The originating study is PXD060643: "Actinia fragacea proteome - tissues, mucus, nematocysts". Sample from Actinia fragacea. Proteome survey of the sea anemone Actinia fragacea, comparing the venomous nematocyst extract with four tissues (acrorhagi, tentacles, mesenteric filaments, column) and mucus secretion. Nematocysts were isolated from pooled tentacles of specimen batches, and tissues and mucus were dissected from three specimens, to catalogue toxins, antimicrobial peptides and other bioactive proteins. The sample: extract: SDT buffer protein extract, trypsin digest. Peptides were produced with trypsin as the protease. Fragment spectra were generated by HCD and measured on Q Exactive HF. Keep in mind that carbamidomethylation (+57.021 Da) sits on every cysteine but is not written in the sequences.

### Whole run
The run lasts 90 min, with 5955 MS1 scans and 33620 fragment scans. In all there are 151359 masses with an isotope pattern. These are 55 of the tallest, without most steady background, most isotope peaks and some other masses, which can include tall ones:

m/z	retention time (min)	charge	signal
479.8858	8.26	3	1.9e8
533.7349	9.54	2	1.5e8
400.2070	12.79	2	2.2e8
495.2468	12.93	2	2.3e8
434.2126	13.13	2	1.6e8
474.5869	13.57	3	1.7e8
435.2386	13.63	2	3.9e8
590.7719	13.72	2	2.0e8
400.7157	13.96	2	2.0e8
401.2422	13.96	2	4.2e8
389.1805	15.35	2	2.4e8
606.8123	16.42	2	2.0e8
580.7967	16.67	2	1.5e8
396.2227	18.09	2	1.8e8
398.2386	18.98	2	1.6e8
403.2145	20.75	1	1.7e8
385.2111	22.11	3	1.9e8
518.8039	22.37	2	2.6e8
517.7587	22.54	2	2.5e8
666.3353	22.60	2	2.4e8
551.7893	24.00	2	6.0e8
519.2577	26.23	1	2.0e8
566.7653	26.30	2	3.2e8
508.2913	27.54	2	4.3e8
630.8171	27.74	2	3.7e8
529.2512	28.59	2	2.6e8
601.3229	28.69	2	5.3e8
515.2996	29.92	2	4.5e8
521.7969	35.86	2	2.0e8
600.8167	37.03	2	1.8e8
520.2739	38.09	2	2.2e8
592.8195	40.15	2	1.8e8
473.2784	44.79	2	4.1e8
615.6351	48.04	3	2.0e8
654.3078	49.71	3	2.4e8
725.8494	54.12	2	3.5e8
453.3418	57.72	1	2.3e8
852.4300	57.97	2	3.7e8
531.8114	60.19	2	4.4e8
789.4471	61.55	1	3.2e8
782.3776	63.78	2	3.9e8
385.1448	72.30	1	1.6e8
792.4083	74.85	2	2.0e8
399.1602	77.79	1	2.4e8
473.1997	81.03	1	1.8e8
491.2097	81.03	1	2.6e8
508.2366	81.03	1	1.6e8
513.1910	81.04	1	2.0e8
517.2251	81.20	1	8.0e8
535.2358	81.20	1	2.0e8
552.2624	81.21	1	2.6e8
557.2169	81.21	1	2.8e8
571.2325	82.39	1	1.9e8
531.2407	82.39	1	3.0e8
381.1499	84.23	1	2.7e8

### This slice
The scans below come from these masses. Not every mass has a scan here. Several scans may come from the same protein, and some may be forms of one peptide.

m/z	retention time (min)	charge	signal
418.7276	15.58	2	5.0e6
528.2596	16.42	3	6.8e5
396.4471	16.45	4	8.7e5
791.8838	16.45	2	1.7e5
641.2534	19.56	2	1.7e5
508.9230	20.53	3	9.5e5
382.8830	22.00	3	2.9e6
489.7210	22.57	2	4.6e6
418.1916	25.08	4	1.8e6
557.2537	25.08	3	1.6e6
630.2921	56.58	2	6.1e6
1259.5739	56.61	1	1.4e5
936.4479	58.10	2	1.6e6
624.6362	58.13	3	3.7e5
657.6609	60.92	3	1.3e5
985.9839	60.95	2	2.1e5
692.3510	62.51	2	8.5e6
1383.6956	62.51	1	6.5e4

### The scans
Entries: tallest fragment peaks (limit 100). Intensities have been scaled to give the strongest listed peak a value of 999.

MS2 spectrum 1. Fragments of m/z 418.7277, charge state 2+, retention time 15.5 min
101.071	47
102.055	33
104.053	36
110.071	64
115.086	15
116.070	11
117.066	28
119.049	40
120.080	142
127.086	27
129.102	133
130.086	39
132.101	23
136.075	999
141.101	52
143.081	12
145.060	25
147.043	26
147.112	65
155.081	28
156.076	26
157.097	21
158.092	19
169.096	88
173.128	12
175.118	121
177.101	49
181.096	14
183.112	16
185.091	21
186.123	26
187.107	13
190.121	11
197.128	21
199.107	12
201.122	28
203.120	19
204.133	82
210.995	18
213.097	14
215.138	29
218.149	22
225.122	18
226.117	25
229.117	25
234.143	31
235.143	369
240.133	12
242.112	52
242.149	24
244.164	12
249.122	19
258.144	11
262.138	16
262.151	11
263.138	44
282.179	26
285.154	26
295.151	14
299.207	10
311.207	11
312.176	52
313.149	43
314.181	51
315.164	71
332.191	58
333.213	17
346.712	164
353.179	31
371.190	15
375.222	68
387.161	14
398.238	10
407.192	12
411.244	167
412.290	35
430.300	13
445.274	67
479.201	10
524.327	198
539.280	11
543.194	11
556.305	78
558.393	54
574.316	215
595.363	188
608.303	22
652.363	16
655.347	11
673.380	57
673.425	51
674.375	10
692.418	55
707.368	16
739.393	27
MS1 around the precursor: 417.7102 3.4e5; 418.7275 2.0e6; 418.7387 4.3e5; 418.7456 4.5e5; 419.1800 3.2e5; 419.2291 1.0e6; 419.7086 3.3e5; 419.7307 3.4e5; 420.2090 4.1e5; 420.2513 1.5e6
Fragment matches:
- 101.071: imm Q
- 102.055: imm E
- 129.102: y1-H2O
- 130.086: y1-NH3
- 136.075: imm Y
- 147.112: y1
- 186.123: y2-H2O
- 187.107: y2-NH3
- 201.122: internal-VE-CO
- 204.133: y2
- 229.117: internal-VE
- 235.143: a2
- 242.149: internal-LQ
- 263.138: b2
- 314.181: y3-H2O
- 315.164: y3-NH3
- 332.191: y3
- 353.179: internal-ELQ-H2O
- 371.190: internal-ELQ
- 445.274: y4
- 556.305: y5-H2O
- 574.316: y5
- 673.380: y6
Sequences that fit:
1. YVELQGK (0.99)

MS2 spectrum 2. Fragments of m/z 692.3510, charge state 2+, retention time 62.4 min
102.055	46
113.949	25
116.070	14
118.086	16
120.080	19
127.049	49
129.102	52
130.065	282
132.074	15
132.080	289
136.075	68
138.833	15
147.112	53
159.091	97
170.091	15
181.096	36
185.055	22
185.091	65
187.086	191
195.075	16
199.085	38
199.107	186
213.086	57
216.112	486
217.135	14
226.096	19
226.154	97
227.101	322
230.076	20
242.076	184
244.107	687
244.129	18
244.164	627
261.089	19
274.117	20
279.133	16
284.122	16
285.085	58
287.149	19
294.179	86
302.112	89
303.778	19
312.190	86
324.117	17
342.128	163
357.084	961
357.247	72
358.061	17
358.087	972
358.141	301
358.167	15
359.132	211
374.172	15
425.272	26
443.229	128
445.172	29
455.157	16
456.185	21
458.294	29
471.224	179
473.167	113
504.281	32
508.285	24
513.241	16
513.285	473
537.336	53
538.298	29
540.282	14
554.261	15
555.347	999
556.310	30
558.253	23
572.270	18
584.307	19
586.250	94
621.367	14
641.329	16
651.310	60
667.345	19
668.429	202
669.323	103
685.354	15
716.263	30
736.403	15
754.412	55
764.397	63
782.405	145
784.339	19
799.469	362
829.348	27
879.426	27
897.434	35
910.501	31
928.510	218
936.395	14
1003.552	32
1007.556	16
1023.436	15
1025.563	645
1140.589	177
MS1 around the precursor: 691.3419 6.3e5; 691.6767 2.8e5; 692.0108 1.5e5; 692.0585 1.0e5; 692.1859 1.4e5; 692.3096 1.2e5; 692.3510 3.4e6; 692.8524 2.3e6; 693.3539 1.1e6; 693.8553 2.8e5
Fragment matches:
- 102.055: imm E
- 129.102: y1-H2O
- 147.112: y1
- 159.091: imm W
- 181.096: internal-PT-H2O
- 185.091: internal-DP-CO
- 199.107: internal-PT
- 213.086: internal-DP
- 216.112: a2
- 226.096: b2-H2O
- 226.154: y2-H2O
- 227.101: internal-PE
- 244.107: b2
- 244.164: y2
- 261.089: internal-EM
- 274.117: internal-WD-CO
- 294.179: internal-IPT-H2O
- 302.112: internal-WD
- 312.190: internal-IPT
- 324.117: internal-DPE-H2O
- 342.128: internal-DPE
- 357.247: y3
- 358.141: internal-PEM
- 359.132: b3
- 374.172: internal-EMI
- 425.272: internal-IPTL
- 443.229: internal-MIPT
- 456.185: b4
- 458.294: y4
- 471.224: internal-PEMI
- 473.167: internal-DPEM
- 504.281: y9-H2O++
- 513.285: y9++
- 537.336: y5-H2O
- 555.347: y5
- 668.429: y6
- 669.323: internal-PEMIPT
- 716.263: b6
- 799.469: y7
- 829.348: b7
- 910.501: y8-H2O
- 928.510: y8
- 1007.556: y9-H2O
- 1025.563: y9
- 1140.589: y10
Sequences that fit:
1. GWDPEMIPTLPK (0.99)

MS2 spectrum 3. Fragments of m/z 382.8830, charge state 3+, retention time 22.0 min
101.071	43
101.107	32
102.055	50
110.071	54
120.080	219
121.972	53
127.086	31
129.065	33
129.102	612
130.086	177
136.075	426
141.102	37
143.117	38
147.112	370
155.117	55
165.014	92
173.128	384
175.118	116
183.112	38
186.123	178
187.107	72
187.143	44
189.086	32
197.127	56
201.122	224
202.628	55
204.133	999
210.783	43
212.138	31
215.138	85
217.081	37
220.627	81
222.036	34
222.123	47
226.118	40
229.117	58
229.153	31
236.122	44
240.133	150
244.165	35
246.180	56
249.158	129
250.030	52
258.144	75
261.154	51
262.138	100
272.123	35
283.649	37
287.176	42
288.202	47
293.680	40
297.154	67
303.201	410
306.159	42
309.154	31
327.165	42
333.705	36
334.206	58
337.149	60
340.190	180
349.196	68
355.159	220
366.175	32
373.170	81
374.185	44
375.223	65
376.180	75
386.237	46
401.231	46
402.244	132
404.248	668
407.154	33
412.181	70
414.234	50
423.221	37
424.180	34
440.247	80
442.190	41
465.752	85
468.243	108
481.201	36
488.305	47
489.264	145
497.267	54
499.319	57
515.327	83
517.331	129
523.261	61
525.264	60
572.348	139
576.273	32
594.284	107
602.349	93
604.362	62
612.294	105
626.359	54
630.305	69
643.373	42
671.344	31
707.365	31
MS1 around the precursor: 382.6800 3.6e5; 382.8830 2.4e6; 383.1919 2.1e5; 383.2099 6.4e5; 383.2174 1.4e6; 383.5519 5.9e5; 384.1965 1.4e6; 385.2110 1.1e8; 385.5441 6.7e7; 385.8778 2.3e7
Fragment matches:
- 101.107: imm K
- 102.055: imm E
- 129.102: y1-H2O
- 130.086: y1-NH3
- 147.112: y1
- 186.123: y2-H2O
- 187.107: y2-NH3
- 202.628: y4++
- 204.133: y2
- 226.118: b2-H2O
- 240.133: internal-LGS-H2O
- 258.144: internal-LGS
- 293.680: y6-H2O++
- 303.201: y3
- 355.159: b3-H2O
- 373.170: b3
- 386.237: y4-H2O
- 404.248: y4
- 468.243: b4-H2O
- 499.319: y5-H2O
- 517.331: y5
- 525.264: b5-H2O
- 604.362: y6
- 612.294: b6-H2O
- 630.305: b6
- 643.373: y7-H2O
Sequences that fit:
1. DKELGSLTVGK (0.98)

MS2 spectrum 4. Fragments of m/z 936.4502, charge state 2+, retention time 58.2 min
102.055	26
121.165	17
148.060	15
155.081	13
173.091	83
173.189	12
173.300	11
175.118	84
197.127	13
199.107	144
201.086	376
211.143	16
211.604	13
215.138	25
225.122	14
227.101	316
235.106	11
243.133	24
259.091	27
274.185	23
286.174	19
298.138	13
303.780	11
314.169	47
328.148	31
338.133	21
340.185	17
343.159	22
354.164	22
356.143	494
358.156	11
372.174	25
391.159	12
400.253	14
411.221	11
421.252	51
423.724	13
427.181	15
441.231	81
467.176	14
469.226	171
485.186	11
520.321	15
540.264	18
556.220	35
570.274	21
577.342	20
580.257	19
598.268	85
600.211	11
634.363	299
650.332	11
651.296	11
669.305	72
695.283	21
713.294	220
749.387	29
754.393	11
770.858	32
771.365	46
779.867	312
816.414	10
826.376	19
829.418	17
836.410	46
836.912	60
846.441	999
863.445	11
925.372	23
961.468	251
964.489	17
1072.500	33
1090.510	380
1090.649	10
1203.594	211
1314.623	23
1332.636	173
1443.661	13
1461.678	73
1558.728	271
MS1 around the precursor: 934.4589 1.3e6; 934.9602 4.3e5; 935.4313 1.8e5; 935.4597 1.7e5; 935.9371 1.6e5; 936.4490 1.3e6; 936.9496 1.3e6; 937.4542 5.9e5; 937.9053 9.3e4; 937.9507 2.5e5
Fragment matches:
- 102.055: imm E
- 173.091: a2
- 175.118: y1
- 199.107: internal-PE-CO
- 201.086: b2
- 211.143: internal-IP
- 215.138: internal-EI-CO
- 225.122: internal-EI-H2O
- 227.101: internal-PE
- 243.133: internal-EI
- 259.091: internal-EE
- 274.185: y2
- 286.174: a3
- 314.169: b3
- 338.133: internal-PEE-H2O
- 340.185: internal-EIP
- 354.164: internal-EEI-H2O
- 356.143: internal-PEE
- 358.156: internal-IED
- 372.174: internal-EEI
- 411.221: b4
- 421.252: y3
- 423.724: y8++
- 469.226: internal-EIPE
- 520.321: y4
- 540.264: b5
- 577.342: y5
- 598.268: internal-PEEIE
- 634.363: y6
- 651.296: b6-H2O
- 669.305: b6
- 713.294: internal-PEEIED
- 749.387: y7
- 770.858: y14-H2O++
- 771.365: y14-H2O++ iso1
- 779.867: y14++
- 829.418: y8-NH3
- 836.410: y15++
- 836.912: y15++ iso1
- 846.441: y8
- 961.468: y9
- 1072.500: y10-H2O
- 1090.510: y10
- 1203.594: y11
- 1314.623: y12-H2O
- 1332.636: y12
- 1443.661: y13-H2O
- 1461.678: y13
- 1558.728: y14
Sequences that fit:
1. AEIPEEIEDPDGGVFVR (0.99)

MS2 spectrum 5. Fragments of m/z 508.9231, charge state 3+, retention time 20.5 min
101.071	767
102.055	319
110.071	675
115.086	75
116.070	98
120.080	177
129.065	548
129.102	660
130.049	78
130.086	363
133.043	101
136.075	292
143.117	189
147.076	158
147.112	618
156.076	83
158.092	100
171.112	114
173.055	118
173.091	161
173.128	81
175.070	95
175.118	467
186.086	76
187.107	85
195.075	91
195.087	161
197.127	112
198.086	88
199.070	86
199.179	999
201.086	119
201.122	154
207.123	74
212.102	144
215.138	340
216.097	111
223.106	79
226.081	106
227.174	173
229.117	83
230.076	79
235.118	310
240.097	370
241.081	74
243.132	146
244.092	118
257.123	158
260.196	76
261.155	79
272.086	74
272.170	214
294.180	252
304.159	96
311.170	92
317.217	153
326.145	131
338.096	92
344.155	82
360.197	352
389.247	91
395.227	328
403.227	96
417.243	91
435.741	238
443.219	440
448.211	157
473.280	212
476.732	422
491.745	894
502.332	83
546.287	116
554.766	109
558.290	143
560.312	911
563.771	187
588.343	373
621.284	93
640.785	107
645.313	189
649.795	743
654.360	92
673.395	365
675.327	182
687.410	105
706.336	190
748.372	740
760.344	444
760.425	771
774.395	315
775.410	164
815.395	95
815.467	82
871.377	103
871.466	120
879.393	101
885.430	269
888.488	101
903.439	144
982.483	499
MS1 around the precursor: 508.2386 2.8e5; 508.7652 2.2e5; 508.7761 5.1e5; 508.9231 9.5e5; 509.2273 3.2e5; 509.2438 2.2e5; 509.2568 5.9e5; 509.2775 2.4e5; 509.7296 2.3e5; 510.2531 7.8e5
Fragment matches: -
Sequences that fit: none found

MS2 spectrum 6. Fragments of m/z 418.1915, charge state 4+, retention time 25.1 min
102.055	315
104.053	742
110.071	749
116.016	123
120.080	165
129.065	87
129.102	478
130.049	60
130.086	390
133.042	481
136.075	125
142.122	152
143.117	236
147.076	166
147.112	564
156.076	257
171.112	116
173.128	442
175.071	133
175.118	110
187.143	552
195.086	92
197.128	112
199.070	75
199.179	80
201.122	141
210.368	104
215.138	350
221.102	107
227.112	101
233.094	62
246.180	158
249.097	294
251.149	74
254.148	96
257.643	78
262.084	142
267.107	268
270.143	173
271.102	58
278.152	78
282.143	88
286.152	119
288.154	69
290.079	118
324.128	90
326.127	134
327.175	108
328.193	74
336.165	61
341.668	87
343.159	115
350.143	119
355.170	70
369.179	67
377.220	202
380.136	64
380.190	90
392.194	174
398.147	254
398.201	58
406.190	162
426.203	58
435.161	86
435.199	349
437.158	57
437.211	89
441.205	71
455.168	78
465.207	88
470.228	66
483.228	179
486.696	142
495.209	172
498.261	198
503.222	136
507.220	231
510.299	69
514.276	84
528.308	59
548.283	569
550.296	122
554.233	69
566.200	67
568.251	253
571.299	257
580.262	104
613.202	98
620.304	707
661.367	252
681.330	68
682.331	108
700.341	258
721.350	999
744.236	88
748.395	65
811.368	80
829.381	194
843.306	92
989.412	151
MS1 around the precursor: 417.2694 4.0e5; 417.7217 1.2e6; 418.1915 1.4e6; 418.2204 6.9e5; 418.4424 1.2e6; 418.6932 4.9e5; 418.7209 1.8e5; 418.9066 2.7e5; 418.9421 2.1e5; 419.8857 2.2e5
Fragment matches:
- 102.055: imm E
- 104.053: imm M
- 110.071: imm H
- 129.102: y1-H2O
- 130.086: y1-NH3
- 133.042: imm C(cam)
- 147.112: y1
- 233.094: a2
- 246.180: y2
- 257.643: y4++
- 286.152: y5++
- 324.128: internal-EGH
- 326.127: internal-GHM
- 341.668: y6-H2O++
- 377.220: y3
- 380.136: b3-H2O
- 380.190: internal-EHL
- 398.147: b3
- 406.190: y7-H2O++
- 437.211: internal-EHLG
- 455.168: internal-EGHM
- 486.696: y8-NH3++
- 495.209: y8++
- 514.276: y4
- 568.251: b5
- 571.299: y5
- 580.262: y10++
- 681.330: b6
- 682.331: y6-H2O
- 700.341: y6
- 811.368: y7-H2O
- 829.381: y7
- 989.412: y8
Sequences that fit:
1. MEHLGLCEEGHMVK (0.99)

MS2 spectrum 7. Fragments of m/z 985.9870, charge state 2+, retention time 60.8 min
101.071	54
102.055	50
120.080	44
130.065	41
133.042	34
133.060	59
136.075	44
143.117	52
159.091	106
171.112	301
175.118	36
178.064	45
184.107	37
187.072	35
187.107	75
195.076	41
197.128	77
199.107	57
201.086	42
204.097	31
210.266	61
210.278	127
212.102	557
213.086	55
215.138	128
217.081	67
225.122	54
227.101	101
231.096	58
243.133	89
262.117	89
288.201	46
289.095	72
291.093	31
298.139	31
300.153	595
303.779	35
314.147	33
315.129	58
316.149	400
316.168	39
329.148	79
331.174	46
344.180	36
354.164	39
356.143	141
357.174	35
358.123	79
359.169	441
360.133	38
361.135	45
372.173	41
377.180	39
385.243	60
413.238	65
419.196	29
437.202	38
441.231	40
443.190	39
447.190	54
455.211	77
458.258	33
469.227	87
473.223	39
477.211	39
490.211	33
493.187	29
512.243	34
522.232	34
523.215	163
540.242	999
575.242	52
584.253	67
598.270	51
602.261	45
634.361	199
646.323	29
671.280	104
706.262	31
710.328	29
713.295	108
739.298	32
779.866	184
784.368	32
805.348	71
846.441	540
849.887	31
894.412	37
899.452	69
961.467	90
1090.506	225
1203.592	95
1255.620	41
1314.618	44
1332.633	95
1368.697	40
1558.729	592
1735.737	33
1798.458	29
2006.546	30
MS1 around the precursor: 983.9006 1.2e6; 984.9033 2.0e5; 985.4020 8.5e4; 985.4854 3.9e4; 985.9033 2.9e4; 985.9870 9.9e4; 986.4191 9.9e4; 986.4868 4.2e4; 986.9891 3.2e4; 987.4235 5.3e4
Relative to scan 4, the neutral mass is about 99.07 Da heavier. The peaks in common include that scan's y6, y8, y9, y10, y11, y12, y14 and y14++. Moved by the same mass: that scan's b2 to 300.153 (b3 here), b3 to 413.238 (b4 here).
Fragment matches:
- 102.055: imm E
- 120.080: imm F
- 143.117: a2
- 171.112: b2
- 175.118: y1
- 300.153: b3
- 354.164: internal-EEI-H2O
- 356.143: internal-PEE
- 372.173: internal-EEI
- 385.243: a4
- 413.238: b4
- 455.211: internal-IEDP
- 469.227: internal-EIPE
- 598.270: internal-PEEIE
- 634.361: y6
- 713.295: internal-PEEIED
- 779.866: y14++
- 846.441: y8
- 961.467: y9
- 1090.506: y10
- 1203.592: y11
- 1314.618: y12-H2O
- 1332.633: y12
- 1558.729: y14
Sequences that fit:
1. VAEIPEEIEDPDGGVFVR (0.99)

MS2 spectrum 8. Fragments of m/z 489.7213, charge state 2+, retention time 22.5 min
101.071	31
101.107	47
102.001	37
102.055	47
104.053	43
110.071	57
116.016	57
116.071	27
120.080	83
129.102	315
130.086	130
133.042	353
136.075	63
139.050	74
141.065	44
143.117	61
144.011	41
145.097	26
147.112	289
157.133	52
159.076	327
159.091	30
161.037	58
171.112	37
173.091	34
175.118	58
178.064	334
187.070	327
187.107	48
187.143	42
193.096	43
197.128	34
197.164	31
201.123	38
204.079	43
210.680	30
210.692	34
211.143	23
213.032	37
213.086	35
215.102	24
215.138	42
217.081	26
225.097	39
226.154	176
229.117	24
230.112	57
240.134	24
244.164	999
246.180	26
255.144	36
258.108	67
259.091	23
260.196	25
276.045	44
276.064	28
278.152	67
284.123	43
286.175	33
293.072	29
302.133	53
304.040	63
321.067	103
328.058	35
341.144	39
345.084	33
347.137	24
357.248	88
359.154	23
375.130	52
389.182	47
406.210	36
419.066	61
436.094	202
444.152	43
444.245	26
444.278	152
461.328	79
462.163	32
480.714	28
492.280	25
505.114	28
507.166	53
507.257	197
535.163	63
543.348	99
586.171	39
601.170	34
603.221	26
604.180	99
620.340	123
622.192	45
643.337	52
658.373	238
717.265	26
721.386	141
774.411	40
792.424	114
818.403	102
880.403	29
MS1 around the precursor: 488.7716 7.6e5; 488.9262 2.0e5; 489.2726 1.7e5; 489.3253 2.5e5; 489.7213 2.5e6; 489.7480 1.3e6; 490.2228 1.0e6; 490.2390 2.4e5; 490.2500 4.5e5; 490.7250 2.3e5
Fragment matches:
- 101.107: imm K
- 129.102: y1-H2O
- 130.086: y1-NH3
- 133.042: a1
- 147.112: y1
- 226.154: y2-H2O
- 244.164: y2
- 284.123: internal-DVS-H2O
- 293.072: a2
- 302.133: internal-DVS
- 321.067: b2
- 357.248: y3
- 375.130: internal-CDV
- 436.094: b3
- 444.278: y4
- 462.163: internal-CDVS
- 480.714: prec-H2O++
- 507.166: a4
- 535.163: b4
- 543.348: y5
- 604.180: b5-H2O
- 622.192: b5
- 658.373: y6
- 717.265: b6-H2O
- 818.403: y7
Sequences that fit:
1. CCDVSLPK (0.99)

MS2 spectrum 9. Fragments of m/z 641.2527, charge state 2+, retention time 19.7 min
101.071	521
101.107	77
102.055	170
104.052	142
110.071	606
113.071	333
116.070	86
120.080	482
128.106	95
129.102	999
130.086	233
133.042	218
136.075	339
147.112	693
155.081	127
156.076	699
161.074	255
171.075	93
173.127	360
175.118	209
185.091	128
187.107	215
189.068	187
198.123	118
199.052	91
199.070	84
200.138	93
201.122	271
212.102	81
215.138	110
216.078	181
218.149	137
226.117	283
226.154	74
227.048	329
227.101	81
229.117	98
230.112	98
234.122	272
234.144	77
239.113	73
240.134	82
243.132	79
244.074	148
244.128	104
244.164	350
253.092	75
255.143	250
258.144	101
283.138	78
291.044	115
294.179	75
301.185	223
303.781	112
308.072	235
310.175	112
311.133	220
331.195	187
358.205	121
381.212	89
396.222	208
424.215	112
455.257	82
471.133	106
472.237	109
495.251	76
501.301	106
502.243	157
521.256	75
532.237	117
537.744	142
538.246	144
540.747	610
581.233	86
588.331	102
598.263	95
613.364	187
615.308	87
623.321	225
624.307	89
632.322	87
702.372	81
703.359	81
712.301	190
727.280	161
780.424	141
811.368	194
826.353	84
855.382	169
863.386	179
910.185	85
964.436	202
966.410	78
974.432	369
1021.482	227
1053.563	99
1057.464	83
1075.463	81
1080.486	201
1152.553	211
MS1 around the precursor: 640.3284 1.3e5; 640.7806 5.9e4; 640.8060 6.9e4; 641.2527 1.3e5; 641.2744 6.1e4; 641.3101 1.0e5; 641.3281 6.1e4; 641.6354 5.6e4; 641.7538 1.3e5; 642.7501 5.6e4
Fragment matches:
- 101.107: imm K
- 104.052: imm M
- 129.102: y1-H2O
- 130.086: y1-NH3
- 133.042: a1
- 136.075: imm Y
- 147.112: y1
- 244.074: b2-CH4SO
- 308.072: b2
- 310.175: y2
- 381.212: y3
- 471.133: b3
- 581.233: y5-NH3
- 598.263: y5
- 712.301: y6
- 811.368: y7
- 974.432: y8
Sequences that fit:
1. CM[+15.9949]YVNCGAYK (0.99)

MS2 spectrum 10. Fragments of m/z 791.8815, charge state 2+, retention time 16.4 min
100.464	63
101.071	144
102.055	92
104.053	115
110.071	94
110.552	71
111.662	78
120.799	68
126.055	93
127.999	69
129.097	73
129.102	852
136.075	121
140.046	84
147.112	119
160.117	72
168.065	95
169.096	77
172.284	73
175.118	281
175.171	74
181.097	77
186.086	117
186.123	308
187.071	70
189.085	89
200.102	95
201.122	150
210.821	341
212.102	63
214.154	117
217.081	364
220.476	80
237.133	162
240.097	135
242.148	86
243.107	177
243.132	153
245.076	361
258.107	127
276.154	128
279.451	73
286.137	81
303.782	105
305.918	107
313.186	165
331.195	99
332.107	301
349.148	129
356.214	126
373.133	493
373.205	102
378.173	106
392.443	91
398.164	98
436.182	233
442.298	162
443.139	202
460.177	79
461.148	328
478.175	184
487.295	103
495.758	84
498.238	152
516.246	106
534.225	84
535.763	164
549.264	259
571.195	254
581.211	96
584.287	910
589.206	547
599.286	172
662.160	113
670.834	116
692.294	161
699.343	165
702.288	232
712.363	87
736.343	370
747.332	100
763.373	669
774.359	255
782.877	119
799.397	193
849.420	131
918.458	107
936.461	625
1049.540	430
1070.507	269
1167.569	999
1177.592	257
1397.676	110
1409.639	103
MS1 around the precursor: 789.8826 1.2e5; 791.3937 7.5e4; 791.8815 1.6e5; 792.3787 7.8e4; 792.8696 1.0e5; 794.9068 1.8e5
Fragment matches:
- 101.071: imm Q
- 102.055: imm E
- 110.071: imm H
- 136.075: imm Y
- 175.118: y1
- 186.086: b2
- 243.107: b3
- 349.148: internal-QGY
- 498.238: y4
- 534.225: b5
- 599.286: y5
- 670.834: y11++
- 699.343: y12++
- 736.343: y6
- 763.373: y13++
- 782.877: prec-H2O++
- 849.420: y7
- 918.458: y8-H2O
- 936.461: y8
- 1049.540: y9
- 1177.592: y10
- 1397.676: y12
Sequences that fit:
1. GQGYQISIHTHGER (0.90)

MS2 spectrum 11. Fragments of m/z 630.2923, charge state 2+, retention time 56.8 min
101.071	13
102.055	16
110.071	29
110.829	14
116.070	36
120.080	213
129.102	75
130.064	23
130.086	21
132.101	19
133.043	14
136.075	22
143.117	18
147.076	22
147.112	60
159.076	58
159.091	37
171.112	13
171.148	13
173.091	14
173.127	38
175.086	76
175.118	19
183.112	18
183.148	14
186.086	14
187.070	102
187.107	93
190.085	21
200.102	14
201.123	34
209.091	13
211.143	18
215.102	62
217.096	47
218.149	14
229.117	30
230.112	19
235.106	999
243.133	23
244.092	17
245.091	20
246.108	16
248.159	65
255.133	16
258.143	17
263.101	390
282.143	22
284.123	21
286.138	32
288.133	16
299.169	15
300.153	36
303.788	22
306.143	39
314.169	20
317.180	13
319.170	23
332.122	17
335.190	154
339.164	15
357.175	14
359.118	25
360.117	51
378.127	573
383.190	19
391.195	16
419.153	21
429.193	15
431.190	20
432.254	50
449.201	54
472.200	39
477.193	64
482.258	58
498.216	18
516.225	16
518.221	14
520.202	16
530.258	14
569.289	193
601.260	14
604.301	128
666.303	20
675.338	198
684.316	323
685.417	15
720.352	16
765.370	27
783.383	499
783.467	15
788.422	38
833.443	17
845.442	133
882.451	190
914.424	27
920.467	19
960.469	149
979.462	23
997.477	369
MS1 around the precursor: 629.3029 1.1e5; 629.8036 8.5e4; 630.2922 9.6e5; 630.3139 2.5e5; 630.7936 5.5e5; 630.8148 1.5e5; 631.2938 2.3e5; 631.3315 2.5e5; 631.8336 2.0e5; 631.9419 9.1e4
Fragment matches:
- 120.080: imm F
- 129.102: y1-H2O
- 130.086: y1-NH3
- 147.112: y1
- 187.107: internal-DV-CO
- 215.102: internal-DV
- 235.106: a2
- 245.091: b2-H2O
- 248.159: y2
- 263.101: b2
- 314.169: internal-DVV
- 317.180: y3-H2O
- 335.190: y3
- 360.117: b3-H2O
- 378.127: b3
- 383.190: y7-H2O++
- 429.193: internal-DVVD
- 449.201: a4
- 477.193: b4
- 482.258: y4
- 569.289: y5
- 666.303: y6-H2O
- 684.316: y6
- 765.370: y7-H2O
- 783.383: y7
- 882.451: y8
- 979.462: y9-H2O
- 997.477: y9
Sequences that fit:
1. DFDVVDSFSTK (0.99)

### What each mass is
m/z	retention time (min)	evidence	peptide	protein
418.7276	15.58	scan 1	YVELQGK	Protein LONG AFTER FAR-RED 3-like (A0A6P8I8H4)
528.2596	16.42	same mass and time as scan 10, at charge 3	GQGYQISIHTHGER	Protein LONG AFTER FAR-RED 3-like (A0A6P8I8H4)
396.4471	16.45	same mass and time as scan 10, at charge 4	GQGYQISIHTHGER	Protein LONG AFTER FAR-RED 3-like (A0A6P8I8H4)
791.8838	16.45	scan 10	GQGYQISIHTHGER	Protein LONG AFTER FAR-RED 3-like (A0A6P8I8H4)
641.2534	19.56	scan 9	CM[+15.9949]YVNCGAYK	Protein LONG AFTER FAR-RED 3-like (A0A6P8I8H4)
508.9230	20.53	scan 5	unassigned	-
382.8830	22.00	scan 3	DKELGSLTVGK	a variant or close relative of Protein LONG AFTER FAR-RED 3-like (A0A6P8I8H4)
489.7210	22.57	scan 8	CCDVSLPK	Protein LONG AFTER FAR-RED 3-like (A0A6P8I8H4)
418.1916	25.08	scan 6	MEHLGLCEEGHMVK	Protein LONG AFTER FAR-RED 3-like (A0A6P8I8H4)
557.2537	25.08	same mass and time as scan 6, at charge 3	MEHLGLCEEGHMVK	Protein LONG AFTER FAR-RED 3-like (A0A6P8I8H4)
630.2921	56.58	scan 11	DFDVVDSFSTK	Protein LONG AFTER FAR-RED 3-like (A0A6P8I8H4)
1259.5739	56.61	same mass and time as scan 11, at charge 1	DFDVVDSFSTK	Protein LONG AFTER FAR-RED 3-like (A0A6P8I8H4)
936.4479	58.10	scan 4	AEIPEEIEDPDGGVFVR	Protein LONG AFTER FAR-RED 3-like (A0A6P8I8H4)
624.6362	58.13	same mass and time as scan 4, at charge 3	AEIPEEIEDPDGGVFVR	Protein LONG AFTER FAR-RED 3-like (A0A6P8I8H4)
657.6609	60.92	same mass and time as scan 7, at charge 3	VAEIPEEIEDPDGGVFVR	Protein LONG AFTER FAR-RED 3-like (A0A6P8I8H4)
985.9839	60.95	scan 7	VAEIPEEIEDPDGGVFVR	Protein LONG AFTER FAR-RED 3-like (A0A6P8I8H4)
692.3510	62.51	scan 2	GWDPEMIPTLPK	Protein LONG AFTER FAR-RED 3-like (A0A6P8I8H4)
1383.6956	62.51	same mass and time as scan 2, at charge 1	GWDPEMIPTLPK	Protein LONG AFTER FAR-RED 3-like (A0A6P8I8H4)

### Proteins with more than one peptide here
- Scans 1, 2, 3, 4, 6, 7, 8, 9, 10 and 11: 10 peptides of Protein LONG AFTER FAR-RED 3-like (LOC116297301, A0A6P8I8H4, Actinia tenebrosa) or of its close relatives.